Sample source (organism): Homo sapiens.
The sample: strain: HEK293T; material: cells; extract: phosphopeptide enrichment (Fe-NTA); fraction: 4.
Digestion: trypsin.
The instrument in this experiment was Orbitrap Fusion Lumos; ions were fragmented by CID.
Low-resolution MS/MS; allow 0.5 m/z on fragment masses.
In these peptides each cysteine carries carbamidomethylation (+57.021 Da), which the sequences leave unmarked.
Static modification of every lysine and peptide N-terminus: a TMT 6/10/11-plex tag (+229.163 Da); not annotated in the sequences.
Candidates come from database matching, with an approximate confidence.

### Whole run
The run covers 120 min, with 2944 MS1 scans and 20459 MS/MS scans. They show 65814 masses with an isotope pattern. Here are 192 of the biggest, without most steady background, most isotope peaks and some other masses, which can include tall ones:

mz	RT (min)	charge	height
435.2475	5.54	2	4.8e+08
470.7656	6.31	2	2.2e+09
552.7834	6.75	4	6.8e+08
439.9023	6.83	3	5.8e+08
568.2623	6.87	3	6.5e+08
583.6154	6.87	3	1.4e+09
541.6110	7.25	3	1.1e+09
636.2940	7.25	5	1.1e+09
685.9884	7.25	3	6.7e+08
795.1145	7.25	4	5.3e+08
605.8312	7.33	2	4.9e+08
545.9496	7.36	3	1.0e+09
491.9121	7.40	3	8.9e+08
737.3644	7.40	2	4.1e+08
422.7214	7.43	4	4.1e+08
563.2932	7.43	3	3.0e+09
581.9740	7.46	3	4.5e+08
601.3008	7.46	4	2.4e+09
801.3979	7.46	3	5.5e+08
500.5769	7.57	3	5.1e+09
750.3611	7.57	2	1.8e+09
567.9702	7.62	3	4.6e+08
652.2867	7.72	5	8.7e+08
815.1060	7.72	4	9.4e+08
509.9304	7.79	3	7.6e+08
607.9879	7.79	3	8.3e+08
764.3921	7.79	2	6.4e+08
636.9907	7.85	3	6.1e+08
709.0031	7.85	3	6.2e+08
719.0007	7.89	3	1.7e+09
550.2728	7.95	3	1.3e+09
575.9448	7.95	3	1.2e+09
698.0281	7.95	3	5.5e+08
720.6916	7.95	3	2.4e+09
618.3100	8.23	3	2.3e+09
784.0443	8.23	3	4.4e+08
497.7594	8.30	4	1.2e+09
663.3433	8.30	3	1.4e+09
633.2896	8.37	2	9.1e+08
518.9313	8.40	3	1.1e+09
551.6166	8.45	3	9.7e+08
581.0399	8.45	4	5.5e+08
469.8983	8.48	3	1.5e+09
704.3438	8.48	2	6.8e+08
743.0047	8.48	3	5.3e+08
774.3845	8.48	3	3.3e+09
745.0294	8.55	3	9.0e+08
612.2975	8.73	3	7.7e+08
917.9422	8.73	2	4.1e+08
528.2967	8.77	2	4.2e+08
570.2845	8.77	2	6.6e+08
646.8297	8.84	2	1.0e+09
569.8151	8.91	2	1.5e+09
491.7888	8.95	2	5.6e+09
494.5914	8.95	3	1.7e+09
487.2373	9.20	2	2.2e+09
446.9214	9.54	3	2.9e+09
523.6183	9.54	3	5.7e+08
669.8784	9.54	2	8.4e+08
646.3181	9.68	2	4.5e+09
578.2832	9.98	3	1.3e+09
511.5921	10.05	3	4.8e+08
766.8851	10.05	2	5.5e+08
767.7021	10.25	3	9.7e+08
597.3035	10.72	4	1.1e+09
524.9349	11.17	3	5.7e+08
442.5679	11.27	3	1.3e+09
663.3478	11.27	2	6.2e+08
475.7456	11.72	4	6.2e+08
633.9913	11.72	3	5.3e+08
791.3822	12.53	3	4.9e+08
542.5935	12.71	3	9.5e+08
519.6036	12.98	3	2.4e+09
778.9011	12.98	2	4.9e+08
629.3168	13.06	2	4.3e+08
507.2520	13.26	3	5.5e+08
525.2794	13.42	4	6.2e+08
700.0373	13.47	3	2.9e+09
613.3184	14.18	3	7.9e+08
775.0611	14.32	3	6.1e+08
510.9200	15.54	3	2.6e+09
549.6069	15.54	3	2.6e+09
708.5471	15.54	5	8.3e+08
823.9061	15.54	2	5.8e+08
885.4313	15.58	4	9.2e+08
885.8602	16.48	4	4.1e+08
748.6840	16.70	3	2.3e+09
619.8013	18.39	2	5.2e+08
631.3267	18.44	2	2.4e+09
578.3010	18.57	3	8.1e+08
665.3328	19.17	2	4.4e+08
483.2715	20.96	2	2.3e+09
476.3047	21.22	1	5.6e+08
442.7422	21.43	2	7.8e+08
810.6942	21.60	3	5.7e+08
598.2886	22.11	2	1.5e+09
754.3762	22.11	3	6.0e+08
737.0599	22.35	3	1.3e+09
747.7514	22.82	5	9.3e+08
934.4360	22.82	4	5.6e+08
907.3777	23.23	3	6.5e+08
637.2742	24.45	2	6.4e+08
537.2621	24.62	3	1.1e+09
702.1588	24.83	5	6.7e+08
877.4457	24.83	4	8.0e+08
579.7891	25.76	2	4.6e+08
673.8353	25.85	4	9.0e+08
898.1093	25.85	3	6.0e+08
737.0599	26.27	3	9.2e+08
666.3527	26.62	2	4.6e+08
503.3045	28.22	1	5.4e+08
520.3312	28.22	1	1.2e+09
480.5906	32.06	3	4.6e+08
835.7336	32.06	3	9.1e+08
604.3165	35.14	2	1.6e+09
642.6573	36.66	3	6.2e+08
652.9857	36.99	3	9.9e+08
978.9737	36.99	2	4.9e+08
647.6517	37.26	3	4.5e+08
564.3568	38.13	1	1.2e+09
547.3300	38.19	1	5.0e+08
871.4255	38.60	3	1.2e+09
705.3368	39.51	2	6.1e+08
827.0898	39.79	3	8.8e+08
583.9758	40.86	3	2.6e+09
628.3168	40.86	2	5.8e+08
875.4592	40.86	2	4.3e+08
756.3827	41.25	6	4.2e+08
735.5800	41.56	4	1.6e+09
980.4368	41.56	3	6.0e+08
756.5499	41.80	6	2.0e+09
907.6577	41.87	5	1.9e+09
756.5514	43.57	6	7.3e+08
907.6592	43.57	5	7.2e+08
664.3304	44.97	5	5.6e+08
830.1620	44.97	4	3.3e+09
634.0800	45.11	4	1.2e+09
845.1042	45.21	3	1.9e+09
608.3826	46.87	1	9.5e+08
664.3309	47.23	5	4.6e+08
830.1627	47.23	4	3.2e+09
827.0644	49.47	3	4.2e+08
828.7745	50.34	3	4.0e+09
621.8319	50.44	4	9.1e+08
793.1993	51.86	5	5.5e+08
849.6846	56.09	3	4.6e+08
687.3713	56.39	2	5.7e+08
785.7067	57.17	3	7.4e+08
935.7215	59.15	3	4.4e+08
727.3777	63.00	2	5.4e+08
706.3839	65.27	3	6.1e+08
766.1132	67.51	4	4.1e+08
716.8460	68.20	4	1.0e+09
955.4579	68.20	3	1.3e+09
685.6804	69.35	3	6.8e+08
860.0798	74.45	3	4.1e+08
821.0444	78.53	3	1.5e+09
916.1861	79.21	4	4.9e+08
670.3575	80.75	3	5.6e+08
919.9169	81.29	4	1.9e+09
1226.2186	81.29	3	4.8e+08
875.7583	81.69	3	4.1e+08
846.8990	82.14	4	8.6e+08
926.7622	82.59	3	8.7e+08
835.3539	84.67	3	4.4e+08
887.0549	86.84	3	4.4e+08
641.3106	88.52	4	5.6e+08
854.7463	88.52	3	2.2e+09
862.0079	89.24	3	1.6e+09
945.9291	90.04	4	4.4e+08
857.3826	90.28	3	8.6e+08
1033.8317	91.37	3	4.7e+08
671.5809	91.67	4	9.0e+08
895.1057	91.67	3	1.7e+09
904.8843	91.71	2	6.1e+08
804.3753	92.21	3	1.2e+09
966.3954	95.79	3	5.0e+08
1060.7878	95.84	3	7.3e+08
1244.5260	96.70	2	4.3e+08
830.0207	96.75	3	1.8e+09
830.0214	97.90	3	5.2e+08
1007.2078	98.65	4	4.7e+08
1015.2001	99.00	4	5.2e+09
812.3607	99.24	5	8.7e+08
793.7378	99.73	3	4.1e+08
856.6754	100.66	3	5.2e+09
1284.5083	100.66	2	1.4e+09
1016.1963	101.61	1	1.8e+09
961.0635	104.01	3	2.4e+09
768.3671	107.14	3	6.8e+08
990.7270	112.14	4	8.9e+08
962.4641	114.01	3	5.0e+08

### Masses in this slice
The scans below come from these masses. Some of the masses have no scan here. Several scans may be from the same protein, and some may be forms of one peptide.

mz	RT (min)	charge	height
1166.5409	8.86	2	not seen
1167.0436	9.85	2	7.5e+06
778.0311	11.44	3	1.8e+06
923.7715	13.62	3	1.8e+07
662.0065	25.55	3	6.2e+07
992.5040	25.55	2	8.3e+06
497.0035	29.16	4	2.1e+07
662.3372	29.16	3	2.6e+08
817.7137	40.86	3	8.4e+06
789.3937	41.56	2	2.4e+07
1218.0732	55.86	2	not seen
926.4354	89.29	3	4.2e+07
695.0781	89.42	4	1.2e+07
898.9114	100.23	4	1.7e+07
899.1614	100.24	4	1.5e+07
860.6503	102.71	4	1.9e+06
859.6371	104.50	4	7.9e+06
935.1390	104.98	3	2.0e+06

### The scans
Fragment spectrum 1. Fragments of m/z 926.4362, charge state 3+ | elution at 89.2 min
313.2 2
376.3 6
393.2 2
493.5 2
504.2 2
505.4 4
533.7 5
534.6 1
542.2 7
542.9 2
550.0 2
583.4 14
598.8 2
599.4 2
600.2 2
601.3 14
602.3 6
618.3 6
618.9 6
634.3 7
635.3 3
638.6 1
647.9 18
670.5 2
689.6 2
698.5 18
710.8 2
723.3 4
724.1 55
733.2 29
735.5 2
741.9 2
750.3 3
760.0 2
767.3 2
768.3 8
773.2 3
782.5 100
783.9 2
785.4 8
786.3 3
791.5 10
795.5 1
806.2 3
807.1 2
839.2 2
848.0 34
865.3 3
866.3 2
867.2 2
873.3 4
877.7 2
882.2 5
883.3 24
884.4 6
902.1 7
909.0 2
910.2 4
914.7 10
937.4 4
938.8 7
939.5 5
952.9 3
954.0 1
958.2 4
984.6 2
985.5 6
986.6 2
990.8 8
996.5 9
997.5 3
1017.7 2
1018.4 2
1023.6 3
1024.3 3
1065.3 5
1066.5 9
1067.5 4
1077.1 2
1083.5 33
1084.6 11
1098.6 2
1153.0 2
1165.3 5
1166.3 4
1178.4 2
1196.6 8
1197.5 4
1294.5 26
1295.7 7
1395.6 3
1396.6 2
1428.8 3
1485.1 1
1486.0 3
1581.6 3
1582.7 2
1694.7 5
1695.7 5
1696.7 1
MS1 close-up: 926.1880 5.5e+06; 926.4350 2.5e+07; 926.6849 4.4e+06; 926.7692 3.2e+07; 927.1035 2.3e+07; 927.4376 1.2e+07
Annotated peaks:
y1	376.3
y2	504.2
y7++	542.2
y3-H2O or b8++	583.4
y3	601.3
y3 isotope	602.3
b9++	647.9
b10++	698.5
y4-H2O	750.3
y4	768.3
b12-H2O++	782.5
y5-H3PO4	785.4
y5-H3PO4 isotope	786.3
b12++	791.5
b5	806.2
b5 isotope	807.1
b13++	848.0
y5-H2O	865.3
y5	883.3
y5 isotope	884.4
y7-H3PO4	985.5
y6	996.5
y6 isotope	997.5
b7 or y7-NH3	1066.5
y7	1083.5
y7 isotope	1084.6
y8-H3PO4	1098.6
b8	1165.3
b8 isotope	1166.3
y8	1196.6
y8 isotope	1197.5
b9	1294.5
b10	1395.6
b10 isotope	1396.6
b12	1581.6
b12 isotope	1582.7
b13	1694.7
b13 isotope	1695.7
Candidate: ECSEAMEVETSVISIDS[Phospho]PQK
Estimated confidence: near certain, 99%
Alternatives: nothing close
Protein: TP53-binding protein 1 (TP53BP1, Q12888)

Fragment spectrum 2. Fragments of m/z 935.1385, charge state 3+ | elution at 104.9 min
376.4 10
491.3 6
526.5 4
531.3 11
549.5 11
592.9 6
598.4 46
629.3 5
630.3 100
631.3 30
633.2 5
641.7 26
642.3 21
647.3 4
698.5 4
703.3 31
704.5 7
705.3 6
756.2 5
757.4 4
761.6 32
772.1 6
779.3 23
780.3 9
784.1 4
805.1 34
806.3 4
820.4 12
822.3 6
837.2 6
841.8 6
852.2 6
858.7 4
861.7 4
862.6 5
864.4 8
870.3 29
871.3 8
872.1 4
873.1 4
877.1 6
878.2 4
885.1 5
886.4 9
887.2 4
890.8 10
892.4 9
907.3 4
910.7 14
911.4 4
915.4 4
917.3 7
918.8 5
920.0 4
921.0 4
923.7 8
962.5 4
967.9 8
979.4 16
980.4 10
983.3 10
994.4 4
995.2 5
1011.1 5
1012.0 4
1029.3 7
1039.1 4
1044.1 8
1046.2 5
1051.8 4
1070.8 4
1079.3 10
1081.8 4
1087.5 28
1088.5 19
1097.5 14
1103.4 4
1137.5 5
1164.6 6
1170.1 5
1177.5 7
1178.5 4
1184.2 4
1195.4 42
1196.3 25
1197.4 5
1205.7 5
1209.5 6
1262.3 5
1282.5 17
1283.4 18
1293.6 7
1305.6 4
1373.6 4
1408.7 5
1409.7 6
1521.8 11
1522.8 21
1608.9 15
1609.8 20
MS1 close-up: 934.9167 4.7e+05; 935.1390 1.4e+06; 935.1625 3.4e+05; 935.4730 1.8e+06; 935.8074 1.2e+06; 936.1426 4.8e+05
Annotated peaks:
y2	491.3
b3	531.3
y8-H3PO4++ or y7++	549.5
y9-H3PO4++	592.9
y8++	598.4
b4	630.3
b4 isotope	631.3
y9++	641.7
b11++	647.3
y4	703.3
y4 isotope	704.5
b13++	761.6
b14++	805.1
y12++	820.4
y5	870.3
y5 isotope	871.3
y13++	877.1
y6	983.3
b8	994.4
y18++	1087.5
y8-H3PO4	1097.5
b10	1164.6
y8-H2O	1177.5
y8	1195.4
y8 isotope	1196.3
y9	1282.5
b11	1293.6
b12	1408.7
b13	1521.8
b14	1608.9
Candidate: ETAVPGPLGIEDISPN[Deamidated]LS[Phospho]PDDK
Estimated confidence: very likely, 90%
Alternatives: nothing close
Protein: TP53-binding protein 1 (TP53BP1, Q12888)

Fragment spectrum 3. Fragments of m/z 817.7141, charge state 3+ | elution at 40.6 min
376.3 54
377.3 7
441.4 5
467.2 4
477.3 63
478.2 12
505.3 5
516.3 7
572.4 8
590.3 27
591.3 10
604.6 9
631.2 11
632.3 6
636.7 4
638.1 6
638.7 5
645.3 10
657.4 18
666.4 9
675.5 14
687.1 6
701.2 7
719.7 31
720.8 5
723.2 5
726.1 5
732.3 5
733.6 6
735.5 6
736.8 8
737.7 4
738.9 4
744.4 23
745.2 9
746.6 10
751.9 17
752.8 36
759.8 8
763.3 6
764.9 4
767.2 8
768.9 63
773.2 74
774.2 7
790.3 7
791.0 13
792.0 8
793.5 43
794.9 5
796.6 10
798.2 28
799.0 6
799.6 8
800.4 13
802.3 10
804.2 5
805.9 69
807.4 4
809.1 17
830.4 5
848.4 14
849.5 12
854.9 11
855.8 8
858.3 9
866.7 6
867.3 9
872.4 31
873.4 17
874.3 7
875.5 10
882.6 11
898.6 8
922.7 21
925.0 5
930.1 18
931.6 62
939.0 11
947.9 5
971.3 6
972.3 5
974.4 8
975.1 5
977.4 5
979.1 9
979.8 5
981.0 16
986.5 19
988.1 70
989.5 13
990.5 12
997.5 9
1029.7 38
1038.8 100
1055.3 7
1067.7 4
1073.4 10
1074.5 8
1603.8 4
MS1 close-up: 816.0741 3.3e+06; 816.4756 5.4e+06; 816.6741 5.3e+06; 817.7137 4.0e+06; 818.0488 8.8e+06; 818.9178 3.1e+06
Annotated peaks:
y1	376.3
y1 isotope	377.3
y2	477.3
y2 isotope	478.2
b3	516.3
y3	590.3
y3 isotope	591.3
b4	631.2
b4 isotope	632.3
b10-H3PO4++	645.3
b5	744.4
b5 isotope	745.2
y11++	790.3
b12-H2O++	793.5
b12++	802.3
y5-H2O	830.4
y5	848.4
b13++	867.3
b6	872.4
b6 isotope	873.4
b14-H3PO4++	882.6
b14++	931.6
b15-H3PO4++	939.0
y6	977.4
b7	986.5
b15++	988.1
b16-H3PO4++	989.5
b16-H2O++	1029.7
b16++	1038.8
b8	1073.4
b8 isotope	1074.5
Candidate: NATDLQNSS[Phospho]M[Oxidation]SEEELTK
Estimated confidence: likely, 75%
Alternatives: NATDLQNS[Phospho]SM[Oxidation]SEEELTK - long shot, 15%; NATDLQNSSM[Oxidation]S[Phospho]EEELTK - long shot, 10%
The site of the modification is ambiguous.
Protein: Peroxisomal biogenesis factor 19 (PEX19, P40855)

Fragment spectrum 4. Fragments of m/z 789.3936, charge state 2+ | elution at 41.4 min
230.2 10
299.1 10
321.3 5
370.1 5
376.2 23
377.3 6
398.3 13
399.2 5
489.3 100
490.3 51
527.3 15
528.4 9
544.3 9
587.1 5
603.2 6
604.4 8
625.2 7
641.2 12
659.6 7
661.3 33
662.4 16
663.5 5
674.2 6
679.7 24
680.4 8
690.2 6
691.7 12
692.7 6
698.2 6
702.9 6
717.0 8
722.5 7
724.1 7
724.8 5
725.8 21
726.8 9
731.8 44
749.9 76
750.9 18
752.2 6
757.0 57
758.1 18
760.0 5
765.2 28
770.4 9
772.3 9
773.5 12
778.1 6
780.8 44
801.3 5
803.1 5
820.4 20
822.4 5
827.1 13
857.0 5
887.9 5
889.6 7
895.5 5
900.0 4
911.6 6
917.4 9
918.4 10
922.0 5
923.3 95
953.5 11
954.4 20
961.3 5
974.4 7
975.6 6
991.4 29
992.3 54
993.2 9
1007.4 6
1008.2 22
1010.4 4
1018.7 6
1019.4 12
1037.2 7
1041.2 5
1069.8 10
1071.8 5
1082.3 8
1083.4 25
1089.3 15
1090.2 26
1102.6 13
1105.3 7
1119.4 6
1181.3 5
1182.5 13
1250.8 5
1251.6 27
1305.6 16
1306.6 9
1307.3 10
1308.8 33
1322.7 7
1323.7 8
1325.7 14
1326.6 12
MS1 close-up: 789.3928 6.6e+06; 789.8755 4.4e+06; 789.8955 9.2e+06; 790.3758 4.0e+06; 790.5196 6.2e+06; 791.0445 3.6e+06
Annotated peaks:
y1	376.2
y1 isotope	377.3
b2-H3PO4	398.3
y2	489.3
b3-H3PO4	527.3
y3	604.4
b3	625.2
y4	661.3
y4 isotope	662.4
b4-H3PO4	690.2
y5-H2O	772.3
precursor-H2O++	780.8
b5	917.4
y6	953.5
b6	974.4
b7-H3PO4	991.4
b7	1089.3
Candidate: S[Phospho]VEYEGDLK
Estimated confidence: near certain, 99%
Alternatives: nothing close
Protein: TP53-binding protein 1 (TP53BP1, Q12888)

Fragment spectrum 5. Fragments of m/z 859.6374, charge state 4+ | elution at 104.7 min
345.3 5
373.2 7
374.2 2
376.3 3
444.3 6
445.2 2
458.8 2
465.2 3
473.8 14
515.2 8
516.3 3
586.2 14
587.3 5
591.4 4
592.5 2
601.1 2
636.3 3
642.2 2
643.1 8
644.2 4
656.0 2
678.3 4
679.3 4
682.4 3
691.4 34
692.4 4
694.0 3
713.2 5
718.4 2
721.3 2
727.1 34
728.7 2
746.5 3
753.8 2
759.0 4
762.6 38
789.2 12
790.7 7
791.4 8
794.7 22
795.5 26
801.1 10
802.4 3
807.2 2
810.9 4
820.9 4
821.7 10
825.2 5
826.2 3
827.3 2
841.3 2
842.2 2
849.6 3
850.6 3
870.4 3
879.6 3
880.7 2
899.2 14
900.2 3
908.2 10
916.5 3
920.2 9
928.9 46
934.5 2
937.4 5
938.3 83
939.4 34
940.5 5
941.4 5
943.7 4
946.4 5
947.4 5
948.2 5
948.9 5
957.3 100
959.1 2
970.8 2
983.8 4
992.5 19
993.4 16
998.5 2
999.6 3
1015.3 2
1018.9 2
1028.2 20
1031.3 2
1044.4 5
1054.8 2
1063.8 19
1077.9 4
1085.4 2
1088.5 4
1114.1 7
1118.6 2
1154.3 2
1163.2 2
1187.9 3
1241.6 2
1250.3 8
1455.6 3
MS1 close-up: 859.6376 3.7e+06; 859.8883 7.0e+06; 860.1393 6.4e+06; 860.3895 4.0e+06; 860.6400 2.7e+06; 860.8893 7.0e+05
Annotated peaks:
y3	345.3
y4	444.3
y4 isotope	445.2
y9++	473.8
y5	591.4
y5 isotope	592.5
b10++	691.4
b11++ or b5-H3PO4	727.1
b12++	762.6
y8	849.6
y19-H3PO4++	908.2
b17-H3PO4++ or y18-NH3++	920.2
y18++	928.9
b7-H3PO4	937.4
b6	938.3
b6 isotope	939.4
y9	946.4
y19++	957.3
y20++	992.5
y21++	1028.2
y22++	1063.8
Candidate: SDS[Phospho]PEIPFQAAAGPSDGLDASS[Phospho]PGNSFVGLR
Estimated confidence: likely, 70%
Alternatives: SDS[Phospho]PEIPFQAAAGPSDGLDAS[Phospho]SPGNSFVGLR - long shot, 15%; S[Phospho]DSPEIPFQAAAGPSDGLDASS[Phospho]PGNSFVGLR - long shot, 10%
The site of the modification is ambiguous.
Protein: TP53-binding protein 1 (TP53BP1, Q12888)

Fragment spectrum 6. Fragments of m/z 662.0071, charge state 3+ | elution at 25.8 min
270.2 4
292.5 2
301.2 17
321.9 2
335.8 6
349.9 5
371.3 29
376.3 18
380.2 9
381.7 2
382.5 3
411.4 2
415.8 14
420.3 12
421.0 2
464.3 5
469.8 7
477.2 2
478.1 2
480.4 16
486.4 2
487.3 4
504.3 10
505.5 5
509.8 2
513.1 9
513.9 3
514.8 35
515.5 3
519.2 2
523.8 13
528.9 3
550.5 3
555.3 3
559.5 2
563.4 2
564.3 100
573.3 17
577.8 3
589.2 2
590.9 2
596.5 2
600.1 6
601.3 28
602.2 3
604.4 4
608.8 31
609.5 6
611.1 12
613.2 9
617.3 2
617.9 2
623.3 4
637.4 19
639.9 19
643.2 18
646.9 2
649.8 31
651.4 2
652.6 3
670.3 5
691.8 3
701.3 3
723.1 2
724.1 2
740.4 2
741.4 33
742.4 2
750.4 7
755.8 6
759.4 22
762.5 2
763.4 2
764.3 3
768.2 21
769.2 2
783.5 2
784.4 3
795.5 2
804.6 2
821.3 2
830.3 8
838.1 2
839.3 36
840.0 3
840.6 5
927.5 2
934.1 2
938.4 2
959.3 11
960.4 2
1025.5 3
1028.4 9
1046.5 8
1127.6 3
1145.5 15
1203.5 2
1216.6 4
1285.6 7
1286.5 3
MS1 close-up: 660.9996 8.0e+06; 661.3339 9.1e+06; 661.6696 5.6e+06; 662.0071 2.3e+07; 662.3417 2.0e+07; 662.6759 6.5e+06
Annotated peaks:
y3++	301.2
y5-H3PO4++	371.3
y1	376.3
b6++	380.2
b7++	415.8
y5++	420.3
y7-H3PO4++	464.3
b8++	480.4
y2	504.3
y7++	513.1
b9-H2O++	514.8
b9++	523.8
b10-H2O++ or y9-H3PO4++	564.3
b10++	573.3
y8++	577.8
b4	589.2
y3	601.3
y3 isotope	602.2
b11++	608.8
y9++	613.2
b5-NH3 or b12-H3PO4++	643.2
y11-H3PO4++	649.8
y4-H3PO4	670.3
b13-H3PO4++	691.8
y4-H2O	750.4
b14-H3PO4++	755.8
b6	759.4
y4	768.2
y4 isotope	769.2
b7	830.3
y5	839.3
y7-H3PO4	927.5
y6	938.4
b8	959.3
b8 isotope	960.4
y7	1025.5
b9-H2O	1028.4
b9	1046.5
b10	1145.5
b11	1216.6
b12-H3PO4	1285.6
b12-H3PO4 isotope	1286.5
Candidate: NGSTAVAESVAS[Phospho]PQK
Estimated confidence: near certain, 99%
Alternatives: nothing close
Protein: TP53-binding protein 1 (TP53BP1, Q12888)

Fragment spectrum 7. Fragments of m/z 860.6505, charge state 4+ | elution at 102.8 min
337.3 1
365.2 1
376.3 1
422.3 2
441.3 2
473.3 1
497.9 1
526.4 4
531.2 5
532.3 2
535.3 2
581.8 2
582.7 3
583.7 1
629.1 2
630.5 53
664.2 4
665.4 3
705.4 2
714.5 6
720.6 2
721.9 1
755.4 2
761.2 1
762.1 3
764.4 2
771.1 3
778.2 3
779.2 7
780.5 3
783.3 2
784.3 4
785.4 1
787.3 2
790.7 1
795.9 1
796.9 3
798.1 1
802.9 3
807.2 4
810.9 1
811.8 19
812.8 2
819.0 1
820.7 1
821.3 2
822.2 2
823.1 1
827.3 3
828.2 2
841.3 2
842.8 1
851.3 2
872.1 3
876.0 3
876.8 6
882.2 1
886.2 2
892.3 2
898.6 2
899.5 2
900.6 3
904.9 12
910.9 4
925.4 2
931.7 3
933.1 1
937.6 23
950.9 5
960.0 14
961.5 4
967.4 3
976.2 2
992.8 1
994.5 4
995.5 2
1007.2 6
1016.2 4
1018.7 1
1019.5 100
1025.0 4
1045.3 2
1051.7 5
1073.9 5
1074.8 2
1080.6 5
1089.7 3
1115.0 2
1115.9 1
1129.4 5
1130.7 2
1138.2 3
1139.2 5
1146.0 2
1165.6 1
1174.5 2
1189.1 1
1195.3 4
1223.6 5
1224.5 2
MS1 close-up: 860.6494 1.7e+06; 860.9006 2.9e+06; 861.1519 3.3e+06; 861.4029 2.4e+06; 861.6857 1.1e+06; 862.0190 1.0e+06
Annotated peaks:
b3	531.2
b3 isotope	532.3
b4	630.5
b6	784.3
b6 isotope	785.4
y22-H3PO4+++ or y21+++	904.9
y13-H3PO4++	910.9
y22+++	937.6
y13++	960.0
y14-H3PO4++	967.4
b8	994.5
b8 isotope	995.5
y15-H3PO4++	1025.0
y15++	1073.9
y18-H3PO4++	1174.5
y18++	1223.6
Candidate: ETAVPGPLGIEDIS[Phospho]PNLS[Phospho]PDDKS[Phospho]FSR
Estimated confidence: toss-up, 45%
Alternatives: ETAVPGPLGIEDIS[Phospho]PNLS[Phospho]PDDKSFS[Phospho]R - toss-up, 45%
The site of the modification is ambiguous.
Protein: TP53-binding protein 1 (TP53BP1, Q12888)

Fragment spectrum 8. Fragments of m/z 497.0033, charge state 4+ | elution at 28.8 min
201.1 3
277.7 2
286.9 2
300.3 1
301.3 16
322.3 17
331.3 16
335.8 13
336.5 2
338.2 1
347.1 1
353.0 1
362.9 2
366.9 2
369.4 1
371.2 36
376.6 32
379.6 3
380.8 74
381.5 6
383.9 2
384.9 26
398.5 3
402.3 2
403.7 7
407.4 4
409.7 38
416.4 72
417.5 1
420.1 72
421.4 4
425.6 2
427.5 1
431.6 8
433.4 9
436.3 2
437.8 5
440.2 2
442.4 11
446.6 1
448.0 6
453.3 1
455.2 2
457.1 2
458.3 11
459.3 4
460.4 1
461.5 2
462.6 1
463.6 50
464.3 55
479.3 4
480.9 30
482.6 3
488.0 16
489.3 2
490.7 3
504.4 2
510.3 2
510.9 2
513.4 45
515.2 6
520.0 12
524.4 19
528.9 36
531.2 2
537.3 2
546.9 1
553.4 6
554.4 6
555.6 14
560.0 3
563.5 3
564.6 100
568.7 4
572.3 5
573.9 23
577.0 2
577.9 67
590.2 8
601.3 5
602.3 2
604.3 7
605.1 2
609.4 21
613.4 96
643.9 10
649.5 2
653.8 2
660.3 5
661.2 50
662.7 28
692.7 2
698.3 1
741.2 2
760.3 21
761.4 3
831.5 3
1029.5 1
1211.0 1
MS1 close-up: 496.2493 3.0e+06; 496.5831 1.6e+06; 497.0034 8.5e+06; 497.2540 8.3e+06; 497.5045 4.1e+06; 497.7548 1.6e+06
Compared with scan 6, this peptide measures about 0.98 Da heavier. The peaks in common include scan 6's b8++, y3, y3++, y5++, y7++, y8++ and y9++.
Annotated peaks:
y3++	301.3
b5++	331.3
y4-H3PO4++	335.8
y5-H3PO4++	371.2
b6++	380.8
y4++	384.9
b7++	416.4
y5++	420.1
y7-H3PO4++	464.3
b8++	480.9
y7++	513.4
b9-H2O++	515.2
b9++	524.4
y8-H3PO4++	528.9
y9-H3PO4++ or b10-H2O++	564.6
b4-H2O	572.3
b10++	573.9
y8++	577.9
b4	590.2
y3	601.3
y3 isotope	602.3
b11++	609.4
y9++	613.4
b12-H3PO4++	643.9
b5	661.2
y10++	662.7
b6	760.3
b6 isotope	761.4
b7	831.5
Candidate: N[Deamidated]GSTAVAESVAS[Phospho]PQK
Estimated confidence: very likely, 90%
Alternatives: nothing close
Protein: TP53-binding protein 1 (TP53BP1, Q12888)

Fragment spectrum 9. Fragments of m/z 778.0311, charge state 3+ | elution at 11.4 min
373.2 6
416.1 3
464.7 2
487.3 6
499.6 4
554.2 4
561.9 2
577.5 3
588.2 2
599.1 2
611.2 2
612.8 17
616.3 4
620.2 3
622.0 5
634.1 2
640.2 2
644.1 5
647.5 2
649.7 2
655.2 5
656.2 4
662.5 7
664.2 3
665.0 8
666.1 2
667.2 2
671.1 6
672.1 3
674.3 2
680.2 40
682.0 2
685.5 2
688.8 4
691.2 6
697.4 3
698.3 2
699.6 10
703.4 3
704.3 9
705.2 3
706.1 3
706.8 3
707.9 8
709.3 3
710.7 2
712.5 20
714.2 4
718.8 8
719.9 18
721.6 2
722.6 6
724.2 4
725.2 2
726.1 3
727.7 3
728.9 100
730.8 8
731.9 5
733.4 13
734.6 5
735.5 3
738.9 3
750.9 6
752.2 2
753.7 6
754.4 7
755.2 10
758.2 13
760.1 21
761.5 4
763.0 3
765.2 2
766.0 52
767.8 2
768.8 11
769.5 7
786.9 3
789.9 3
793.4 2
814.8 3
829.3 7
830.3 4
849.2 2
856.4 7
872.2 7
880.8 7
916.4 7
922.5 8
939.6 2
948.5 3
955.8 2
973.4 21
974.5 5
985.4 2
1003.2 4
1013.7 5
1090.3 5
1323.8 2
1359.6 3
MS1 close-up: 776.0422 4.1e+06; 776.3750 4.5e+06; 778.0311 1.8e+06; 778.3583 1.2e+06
Annotated peaks:
y3	373.2
y4	554.2
b11-H2O++	612.8
y5	655.2
y13++	680.2
y14-H3PO4++	682.0
b5	704.3
b5 isotope	705.2
y14++	730.8
y16-H3PO4++ or y15++	766.0
y7	829.3
y7 isotope	830.3
y8	916.4
b8	973.4
b8 isotope	974.5
y13	1359.6
Candidate: SNVSSPATPTASSSSSTT[Phospho]PTR
Estimated confidence: likely, 70%
Alternatives: SNVSSPATPTASSSS[Phospho]STTPTR - long shot, 15%; SNVSSPATPTASSSSST[Phospho]TPTR - long shot, 5%; SNVSSPATPTASSSSS[Phospho]TTPTR - long shot, 5%
The site of the modification is ambiguous.
Protein: TP53-binding protein 1 (TP53BP1, Q12888)

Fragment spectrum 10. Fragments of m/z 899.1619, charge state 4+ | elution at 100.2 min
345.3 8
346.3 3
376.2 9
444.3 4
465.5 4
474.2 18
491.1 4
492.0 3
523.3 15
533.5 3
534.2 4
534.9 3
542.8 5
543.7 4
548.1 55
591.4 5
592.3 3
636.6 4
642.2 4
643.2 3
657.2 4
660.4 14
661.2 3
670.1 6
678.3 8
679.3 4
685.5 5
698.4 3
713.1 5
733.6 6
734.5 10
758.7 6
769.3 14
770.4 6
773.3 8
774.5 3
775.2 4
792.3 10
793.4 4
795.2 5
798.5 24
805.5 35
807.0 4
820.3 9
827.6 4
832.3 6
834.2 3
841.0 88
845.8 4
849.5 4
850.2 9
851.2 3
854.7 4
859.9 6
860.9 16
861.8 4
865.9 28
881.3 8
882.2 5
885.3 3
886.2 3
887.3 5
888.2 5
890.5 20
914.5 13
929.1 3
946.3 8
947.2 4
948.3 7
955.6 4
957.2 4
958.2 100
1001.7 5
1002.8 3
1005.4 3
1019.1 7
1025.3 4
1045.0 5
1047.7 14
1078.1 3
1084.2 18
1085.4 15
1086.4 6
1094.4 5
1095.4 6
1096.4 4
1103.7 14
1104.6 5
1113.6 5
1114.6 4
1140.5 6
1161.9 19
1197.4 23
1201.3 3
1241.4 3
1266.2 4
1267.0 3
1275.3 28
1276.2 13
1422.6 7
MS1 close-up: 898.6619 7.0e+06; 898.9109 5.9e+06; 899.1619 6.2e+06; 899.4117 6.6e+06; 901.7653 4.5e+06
Annotated peaks:
y3	345.3
y4	444.3
y9++	474.2
b7++	548.1
y5	591.4
y6-H2O	660.4
y6-H2O isotope	661.2
y6	678.3
y6 isotope	679.3
b10-H3PO4++	685.5
b10++	734.5
y7	792.3
y7 isotope	793.4
b12++	805.5
b14-H3PO4++	820.3
b13++	841.0
y8	849.5
b18++	1047.7
b7	1094.4
y10	1113.6
y10 isotope	1114.6
b20++	1161.9
b21++	1197.4
b23-H3PO4++	1275.3
Candidate: RSDS[Phospho]PEIPFQ[Deamidated]AAAGPSDGLDASS[Phospho]PGNSFVGLR selected as M+1
Estimated confidence: toss-up, 50%
Alternatives: RSDS[Phospho]PEIPFQAAAGPSDGLDASS[Phospho]PGNSFVGLR selected as M+2 - long shot, 30%; RS[Phospho]DSPEIPFQAAAGPSDGLDASS[Phospho]PGNSFVGLR selected as M+2 - long shot, 5%
Protein: TP53-binding protein 1 (TP53BP1, Q12888)

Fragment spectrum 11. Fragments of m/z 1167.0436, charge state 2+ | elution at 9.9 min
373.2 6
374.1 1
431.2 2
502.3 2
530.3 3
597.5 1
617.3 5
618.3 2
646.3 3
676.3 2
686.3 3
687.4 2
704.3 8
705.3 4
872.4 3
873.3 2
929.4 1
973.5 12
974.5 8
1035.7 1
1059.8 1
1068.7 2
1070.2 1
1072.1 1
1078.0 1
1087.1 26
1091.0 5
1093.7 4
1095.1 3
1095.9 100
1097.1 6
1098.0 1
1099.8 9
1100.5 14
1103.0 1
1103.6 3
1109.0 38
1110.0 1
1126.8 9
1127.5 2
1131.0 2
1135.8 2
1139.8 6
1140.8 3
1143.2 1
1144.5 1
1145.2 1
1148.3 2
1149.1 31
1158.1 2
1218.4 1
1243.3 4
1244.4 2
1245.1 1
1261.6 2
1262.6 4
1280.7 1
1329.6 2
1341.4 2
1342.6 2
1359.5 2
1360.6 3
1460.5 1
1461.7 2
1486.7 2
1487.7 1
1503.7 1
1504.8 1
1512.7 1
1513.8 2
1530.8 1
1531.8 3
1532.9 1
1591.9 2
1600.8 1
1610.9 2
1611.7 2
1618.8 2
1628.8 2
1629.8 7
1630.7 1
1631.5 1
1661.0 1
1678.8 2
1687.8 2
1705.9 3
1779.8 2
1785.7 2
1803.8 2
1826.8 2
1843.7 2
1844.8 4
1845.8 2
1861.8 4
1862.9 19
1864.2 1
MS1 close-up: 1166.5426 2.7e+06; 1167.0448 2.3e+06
Annotated peaks:
y3	373.2
y3 isotope	374.1
a3	502.3
b3	530.3
b4	617.3
b4 isotope	618.3
b5-H2O	686.3
b5	704.3
b5 isotope	705.3
b7	872.4
b7 isotope	873.3
b8	973.5
b8 isotope	974.5
y13-H3PO4	1261.6
y12	1262.6
y13	1359.5
y15-H2O	1513.8
y16-H3PO4	1530.8
y19-H3PO4	1803.8
b18-H3PO4	1861.8
Candidate: SNVSSPATPTASSSSSTT[Phospho]PTR selected as M+1
Estimated confidence: toss-up, 40%
Alternatives: SNVSSPATPTASSSSS[Phospho]TTPTR selected as M+1 - long shot, 25%; SNVSSPATPTASSSS[Phospho]STTPTR selected as M+1 - long shot, 20%; SNVSSPATPTASSSSST[Phospho]TPTR selected as M+1 - long shot, 5%
The site of the modification is ambiguous.
Protein: TP53-binding protein 1 (TP53BP1, Q12888)

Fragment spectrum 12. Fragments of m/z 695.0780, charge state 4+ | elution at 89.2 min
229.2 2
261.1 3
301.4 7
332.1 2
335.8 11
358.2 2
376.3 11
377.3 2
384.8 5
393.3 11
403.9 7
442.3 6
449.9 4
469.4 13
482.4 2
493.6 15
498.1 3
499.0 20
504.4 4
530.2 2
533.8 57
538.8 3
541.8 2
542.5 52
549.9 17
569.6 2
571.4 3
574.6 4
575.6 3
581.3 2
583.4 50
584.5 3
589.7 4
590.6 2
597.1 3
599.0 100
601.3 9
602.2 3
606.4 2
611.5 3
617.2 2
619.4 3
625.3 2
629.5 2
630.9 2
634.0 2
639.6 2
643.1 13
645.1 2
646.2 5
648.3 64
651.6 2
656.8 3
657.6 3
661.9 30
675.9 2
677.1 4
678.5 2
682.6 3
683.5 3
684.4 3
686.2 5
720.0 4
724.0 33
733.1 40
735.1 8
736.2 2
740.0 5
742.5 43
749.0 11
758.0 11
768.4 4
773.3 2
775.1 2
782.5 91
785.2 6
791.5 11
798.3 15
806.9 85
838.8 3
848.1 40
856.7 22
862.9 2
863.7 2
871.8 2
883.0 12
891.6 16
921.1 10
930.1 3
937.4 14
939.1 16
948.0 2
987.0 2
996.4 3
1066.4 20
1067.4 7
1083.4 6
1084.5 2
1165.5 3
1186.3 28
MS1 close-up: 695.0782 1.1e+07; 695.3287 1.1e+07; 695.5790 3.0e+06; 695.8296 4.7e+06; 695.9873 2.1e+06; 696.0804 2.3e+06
Same neutral mass as scan 1, in a different charge state and at about the same time. The peaks in common include that scan's b12++, b13++, y1, y2, y3, y4, y7 and y7++.
Annotated peaks:
y4-H3PO4++	335.8
y1-H2O	358.2
y1	376.3
y1 isotope	377.3
y5-H3PO4++	393.3
b6++	469.4
y7-H3PO4++	493.6
y6++	499.0
y2	504.4
b7++	533.8
y7++	542.5
y8-H3PO4++	549.9
y3-H2O or b8++	583.4
y8++	599.0
y3	601.3
y3 isotope	602.2
y10-H3PO4++	643.1
y9++	648.3
b11-H2O++	733.1
b4	735.1
b4 isotope	736.2
y11++	742.5
y12-H3PO4++	758.0
y4	768.4
b12-H2O++	782.5
b12++	791.5
y12++	806.9
b13++	848.1
y13++	856.7
b14++	891.6
y14++	921.1
b6	937.4
b15-H2O++	939.1
b15++	948.0
b7	1066.4
b7 isotope	1067.4
y7	1083.4
y7 isotope	1084.5
b8	1165.5
Candidate: ECSEAMEVETSVISIDS[Phospho]PQK
Estimated confidence: near certain, 99%
Alternatives: nothing close
Protein: TP53-binding protein 1 (TP53BP1, Q12888)

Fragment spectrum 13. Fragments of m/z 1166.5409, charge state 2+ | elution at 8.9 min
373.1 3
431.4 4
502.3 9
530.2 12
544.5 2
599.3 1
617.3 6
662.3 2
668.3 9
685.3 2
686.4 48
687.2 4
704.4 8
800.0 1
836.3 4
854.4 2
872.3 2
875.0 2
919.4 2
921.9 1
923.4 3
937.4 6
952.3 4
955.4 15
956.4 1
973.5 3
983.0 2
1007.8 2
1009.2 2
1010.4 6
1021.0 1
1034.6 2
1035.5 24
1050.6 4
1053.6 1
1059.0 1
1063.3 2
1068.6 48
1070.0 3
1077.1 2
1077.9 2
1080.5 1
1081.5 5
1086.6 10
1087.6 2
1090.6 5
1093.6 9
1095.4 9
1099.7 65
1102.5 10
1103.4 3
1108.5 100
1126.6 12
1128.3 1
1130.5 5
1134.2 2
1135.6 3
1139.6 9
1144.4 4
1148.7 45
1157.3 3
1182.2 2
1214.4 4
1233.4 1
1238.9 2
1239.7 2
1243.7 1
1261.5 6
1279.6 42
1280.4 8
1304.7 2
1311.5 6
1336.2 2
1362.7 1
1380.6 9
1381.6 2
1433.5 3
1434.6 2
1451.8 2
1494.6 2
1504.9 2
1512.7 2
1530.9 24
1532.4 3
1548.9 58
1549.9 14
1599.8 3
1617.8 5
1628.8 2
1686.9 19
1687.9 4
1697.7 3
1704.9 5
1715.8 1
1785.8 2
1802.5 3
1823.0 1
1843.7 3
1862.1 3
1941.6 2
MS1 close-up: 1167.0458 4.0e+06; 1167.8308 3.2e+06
Annotated peaks:
y3	373.1
b2	431.4
a3	502.3
b3	530.2
b4	617.3
b5-H3PO4	686.4
b5-H3PO4 isotope	687.2
y8	836.3
b7-H3PO4	854.4
y9	923.4
b7	952.3
b8-H3PO4	955.4
b8-H3PO4 isotope	956.4
y10	1010.4
b8-H2O	1035.5
y11	1081.5
y13-H2O	1261.5
y13	1279.6
y13 isotope	1280.4
b12-H3PO4	1311.5
y14	1380.6
y14 isotope	1381.6
y16	1548.9
y16 isotope	1549.9
y17-H3PO4	1617.8
y17-H2O	1697.7
y18-H3PO4	1704.9
Candidate: SNVSS[Phospho]PATPTASSSSSTTPTR
Estimated confidence: very likely, 90%
Alternatives: SNVSSPAT[Phospho]PTASSSSSTTPTR - long shot, 5%
The site of the modification is ambiguous.
Protein: TP53-binding protein 1 (TP53BP1, Q12888)

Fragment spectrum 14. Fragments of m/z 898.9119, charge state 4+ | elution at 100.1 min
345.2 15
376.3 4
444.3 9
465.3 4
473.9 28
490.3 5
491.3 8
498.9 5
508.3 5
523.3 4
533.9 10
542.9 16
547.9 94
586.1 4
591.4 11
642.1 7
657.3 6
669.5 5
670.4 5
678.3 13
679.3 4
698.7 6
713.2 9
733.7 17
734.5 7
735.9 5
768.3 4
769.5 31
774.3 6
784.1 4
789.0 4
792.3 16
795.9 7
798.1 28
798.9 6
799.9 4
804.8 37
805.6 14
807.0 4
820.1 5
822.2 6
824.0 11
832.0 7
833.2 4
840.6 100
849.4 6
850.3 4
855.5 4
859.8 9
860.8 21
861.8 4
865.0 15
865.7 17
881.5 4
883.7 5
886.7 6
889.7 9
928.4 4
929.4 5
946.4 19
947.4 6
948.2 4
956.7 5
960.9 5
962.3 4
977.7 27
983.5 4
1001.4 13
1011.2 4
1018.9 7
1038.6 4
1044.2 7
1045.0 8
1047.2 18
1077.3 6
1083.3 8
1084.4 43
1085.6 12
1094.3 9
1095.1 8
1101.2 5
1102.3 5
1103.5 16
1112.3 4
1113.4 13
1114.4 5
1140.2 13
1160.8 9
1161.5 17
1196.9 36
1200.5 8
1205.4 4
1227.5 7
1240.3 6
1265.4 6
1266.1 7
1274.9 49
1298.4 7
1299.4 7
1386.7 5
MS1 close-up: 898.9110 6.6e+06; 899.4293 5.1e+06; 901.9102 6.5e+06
Annotated peaks:
y3	345.2
y4	444.3
y9++	473.9
b7++	547.9
y5	591.4
b4-H3PO4	657.3
y6	678.3
y6 isotope	679.3
b10++	733.7
b11++	769.5
y7-H2O	774.3
y7	792.3
b12++	804.8
b14-H3PO4++	820.1
b13++	840.6
y8	849.4
y8 isotope	850.3
y9	946.4
y9 isotope	947.4
b16++	960.9
b18++	1047.2
b7	1094.3
b19++	1103.5
y10	1113.4
y10 isotope	1114.4
b20++	1160.8
b21++	1196.9
y11	1200.5
b23-H3PO4++	1274.9
y13	1386.7
Candidate: RSDS[Phospho]PEIPFQAAAGPSDGLDASS[Phospho]PGNSFVGLR selected as M+1
Estimated confidence: likely, 80%
Alternatives: RS[Phospho]DSPEIPFQAAAGPSDGLDASS[Phospho]PGNSFVGLR selected as M+1 - long shot, 15%
The site of the modification is ambiguous.
Protein: TP53-binding protein 1 (TP53BP1, Q12888)

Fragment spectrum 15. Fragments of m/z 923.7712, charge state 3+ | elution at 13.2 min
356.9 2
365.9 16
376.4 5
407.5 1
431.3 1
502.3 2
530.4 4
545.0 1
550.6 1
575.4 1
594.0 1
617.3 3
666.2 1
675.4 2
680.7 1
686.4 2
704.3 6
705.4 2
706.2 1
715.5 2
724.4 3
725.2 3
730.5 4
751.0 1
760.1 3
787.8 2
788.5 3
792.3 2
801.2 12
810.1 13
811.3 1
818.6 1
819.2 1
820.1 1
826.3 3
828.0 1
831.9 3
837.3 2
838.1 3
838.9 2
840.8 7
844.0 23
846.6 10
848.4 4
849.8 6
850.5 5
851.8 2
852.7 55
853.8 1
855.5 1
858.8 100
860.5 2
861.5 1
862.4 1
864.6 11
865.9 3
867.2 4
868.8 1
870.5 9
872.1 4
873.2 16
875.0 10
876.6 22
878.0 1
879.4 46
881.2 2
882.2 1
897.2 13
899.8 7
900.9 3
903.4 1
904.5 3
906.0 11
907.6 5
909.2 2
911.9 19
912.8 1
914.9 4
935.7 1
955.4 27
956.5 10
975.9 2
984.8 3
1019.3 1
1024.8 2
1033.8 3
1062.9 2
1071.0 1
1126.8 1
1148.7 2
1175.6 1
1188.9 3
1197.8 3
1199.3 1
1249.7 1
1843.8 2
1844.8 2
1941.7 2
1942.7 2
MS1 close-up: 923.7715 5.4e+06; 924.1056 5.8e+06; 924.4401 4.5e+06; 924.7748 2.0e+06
Annotated peaks:
y4++	365.9
y1	376.4
b3	530.4
b4	617.3
b5-H2O	686.4
b5	704.3
b5 isotope	705.4
y11++	724.4
y4	730.5
y12++	760.1
b14++	792.3
b6 or y13-H2O++	801.2
y14-H3PO4++ or y13++	810.1
y14++	858.8
b16-H2O++	870.5
b16++	879.4
b8-H3PO4	955.4
b8-H3PO4 isotope	956.5
y17++	1033.8
b21-H3PO4++	1148.7
b21++	1197.8
Candidate: SNVSSPAT[Phospho]PTASSSSSTT[Phospho]PTRK
Estimated confidence: long shot, 20%
Alternatives: SNVSSPAT[Phospho]PTASSSSS[Phospho]TTPTRK - long shot, 15%; SNVSSPAT[Phospho]PTASSSS[Phospho]STTPTRK - long shot, 15%; SNVSSPATPT[Phospho]ASSSSSTT[Phospho]PTRK - long shot, 10%
The site of the modification is ambiguous.
Protein: TP53-binding protein 1 (TP53BP1, Q12888), if the peptide is right

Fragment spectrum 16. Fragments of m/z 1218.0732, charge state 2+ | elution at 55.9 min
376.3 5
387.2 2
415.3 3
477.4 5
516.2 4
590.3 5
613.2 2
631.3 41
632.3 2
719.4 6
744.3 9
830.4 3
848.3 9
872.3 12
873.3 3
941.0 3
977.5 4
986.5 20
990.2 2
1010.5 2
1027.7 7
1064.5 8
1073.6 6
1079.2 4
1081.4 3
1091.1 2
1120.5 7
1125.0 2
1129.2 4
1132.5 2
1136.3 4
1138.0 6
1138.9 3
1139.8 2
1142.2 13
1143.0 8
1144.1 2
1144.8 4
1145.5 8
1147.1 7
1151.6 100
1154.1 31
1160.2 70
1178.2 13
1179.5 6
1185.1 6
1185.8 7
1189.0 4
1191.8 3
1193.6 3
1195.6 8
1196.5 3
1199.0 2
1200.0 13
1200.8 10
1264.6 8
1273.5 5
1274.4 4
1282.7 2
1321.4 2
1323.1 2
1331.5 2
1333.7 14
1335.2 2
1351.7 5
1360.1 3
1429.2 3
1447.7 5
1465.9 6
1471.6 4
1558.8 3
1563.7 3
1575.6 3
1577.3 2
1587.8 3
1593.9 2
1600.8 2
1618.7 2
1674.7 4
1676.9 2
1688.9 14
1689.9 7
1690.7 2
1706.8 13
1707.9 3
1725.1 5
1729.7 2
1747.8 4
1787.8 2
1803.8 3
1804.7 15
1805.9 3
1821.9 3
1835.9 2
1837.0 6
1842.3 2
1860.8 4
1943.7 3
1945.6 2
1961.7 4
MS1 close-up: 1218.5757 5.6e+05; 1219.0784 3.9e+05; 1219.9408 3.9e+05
Annotated peaks:
y1	376.3
a2	387.2
b2	415.3
y2	477.4
b3	516.2
y3	590.3
b4-H2O	613.2
b4	631.3
b4 isotope	632.3
y4	719.4
b5	744.3
y5-H2O	830.4
y5	848.3
b6	872.3
b6 isotope	873.3
y6	977.5
b7	986.5
y7	1064.5
b8	1073.6
y8	1195.6
y8 isotope	1196.5
y9-H3PO4	1264.6
b10-H3PO4	1273.5
b10-H3PO4 isotope	1274.4
y10-H3PO4	1351.7
y11	1563.7
b12	1587.8
b13-H3PO4	1618.7
y12-NH3	1674.7
y13-H3PO4	1706.8
y13-H3PO4 isotope	1707.9
b14-H3PO4	1747.8
y13	1804.7
y13 isotope	1805.9
y14-H3PO4	1821.9
b15-H3PO4	1860.8
b16-H3PO4	1961.7
Candidate: NATDLQNSS[Phospho]MSEEELTK
Estimated confidence: likely, 75%
Alternatives: NATDLQNS[Phospho]SMSEEELTK - long shot, 20%
The site of the modification is ambiguous.
Protein: Peroxisomal biogenesis factor 19 (PEX19, P40855)

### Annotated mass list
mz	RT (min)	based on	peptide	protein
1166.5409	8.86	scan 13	SNVSS[Phospho]PATPTASSSSSTTPTR (site uncertain)	TP53BP1
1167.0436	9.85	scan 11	SNVSSPATPTASSSSSTT[Phospho]PTR selected as M+1 (site uncertain)	TP53BP1
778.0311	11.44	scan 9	SNVSSPATPTASSSSSTT[Phospho]PTR (site uncertain)	TP53BP1
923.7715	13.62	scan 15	SNVSSPAT[Phospho]PTASSSSSTT[Phospho]PTRK (only a guess)	TP53BP1, if the peptide is right
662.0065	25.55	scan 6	NGSTAVAESVAS[Phospho]PQK	TP53BP1
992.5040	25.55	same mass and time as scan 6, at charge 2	NGSTAVAESVAS[Phospho]PQK	TP53BP1
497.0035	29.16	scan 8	N[Deamidated]GSTAVAESVAS[Phospho]PQK	TP53BP1
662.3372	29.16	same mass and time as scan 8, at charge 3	N[Deamidated]GSTAVAESVAS[Phospho]PQK	TP53BP1
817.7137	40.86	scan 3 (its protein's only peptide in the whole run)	NATDLQNSS[Phospho]M[Oxidation]SEEELTK (site uncertain)	PEX19 (rests on one peptide)
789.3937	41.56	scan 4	S[Phospho]VEYEGDLK	TP53BP1
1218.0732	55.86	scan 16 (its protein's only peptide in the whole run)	NATDLQNSS[Phospho]MSEEELTK (site uncertain)	PEX19 (rests on one peptide)
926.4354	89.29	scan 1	ECSEAMEVETSVISIDS[Phospho]PQK	TP53BP1
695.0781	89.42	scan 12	ECSEAMEVETSVISIDS[Phospho]PQK	TP53BP1
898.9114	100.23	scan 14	RSDS[Phospho]PEIPFQAAAGPSDGLDASS[Phospho]PGNSFVGLR selected as M+1 (site uncertain)	TP53BP1
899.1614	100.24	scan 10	RSDS[Phospho]PEIPFQ[Deamidated]AAAGPSDGLDASS[Phospho]PGNSFVGLR selected as M+1 (modification uncertain)	TP53BP1
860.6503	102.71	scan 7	ETAVPGPLGIEDIS[Phospho]PNLS[Phospho]PDDKS[Phospho]FSR (site uncertain)	TP53BP1
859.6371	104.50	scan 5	SDS[Phospho]PEIPFQAAAGPSDGLDASS[Phospho]PGNSFVGLR (site uncertain)	TP53BP1
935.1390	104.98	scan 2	ETAVPGPLGIEDISPN[Deamidated]LS[Phospho]PDDK	TP53BP1

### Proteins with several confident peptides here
- Scans 1, 2, 4, 5, 6, 7, 8, 9, 10, 11, 12, 13 and 14: 8 peptides of TP53-binding protein 1 (TP53BP1, Q12888). These scans cover residues 711-730, 809-817, 1017-1031, 1413-1438, 1459-1490 and 1631-1651 of its 1972 residues. Scan 15 may belong here too.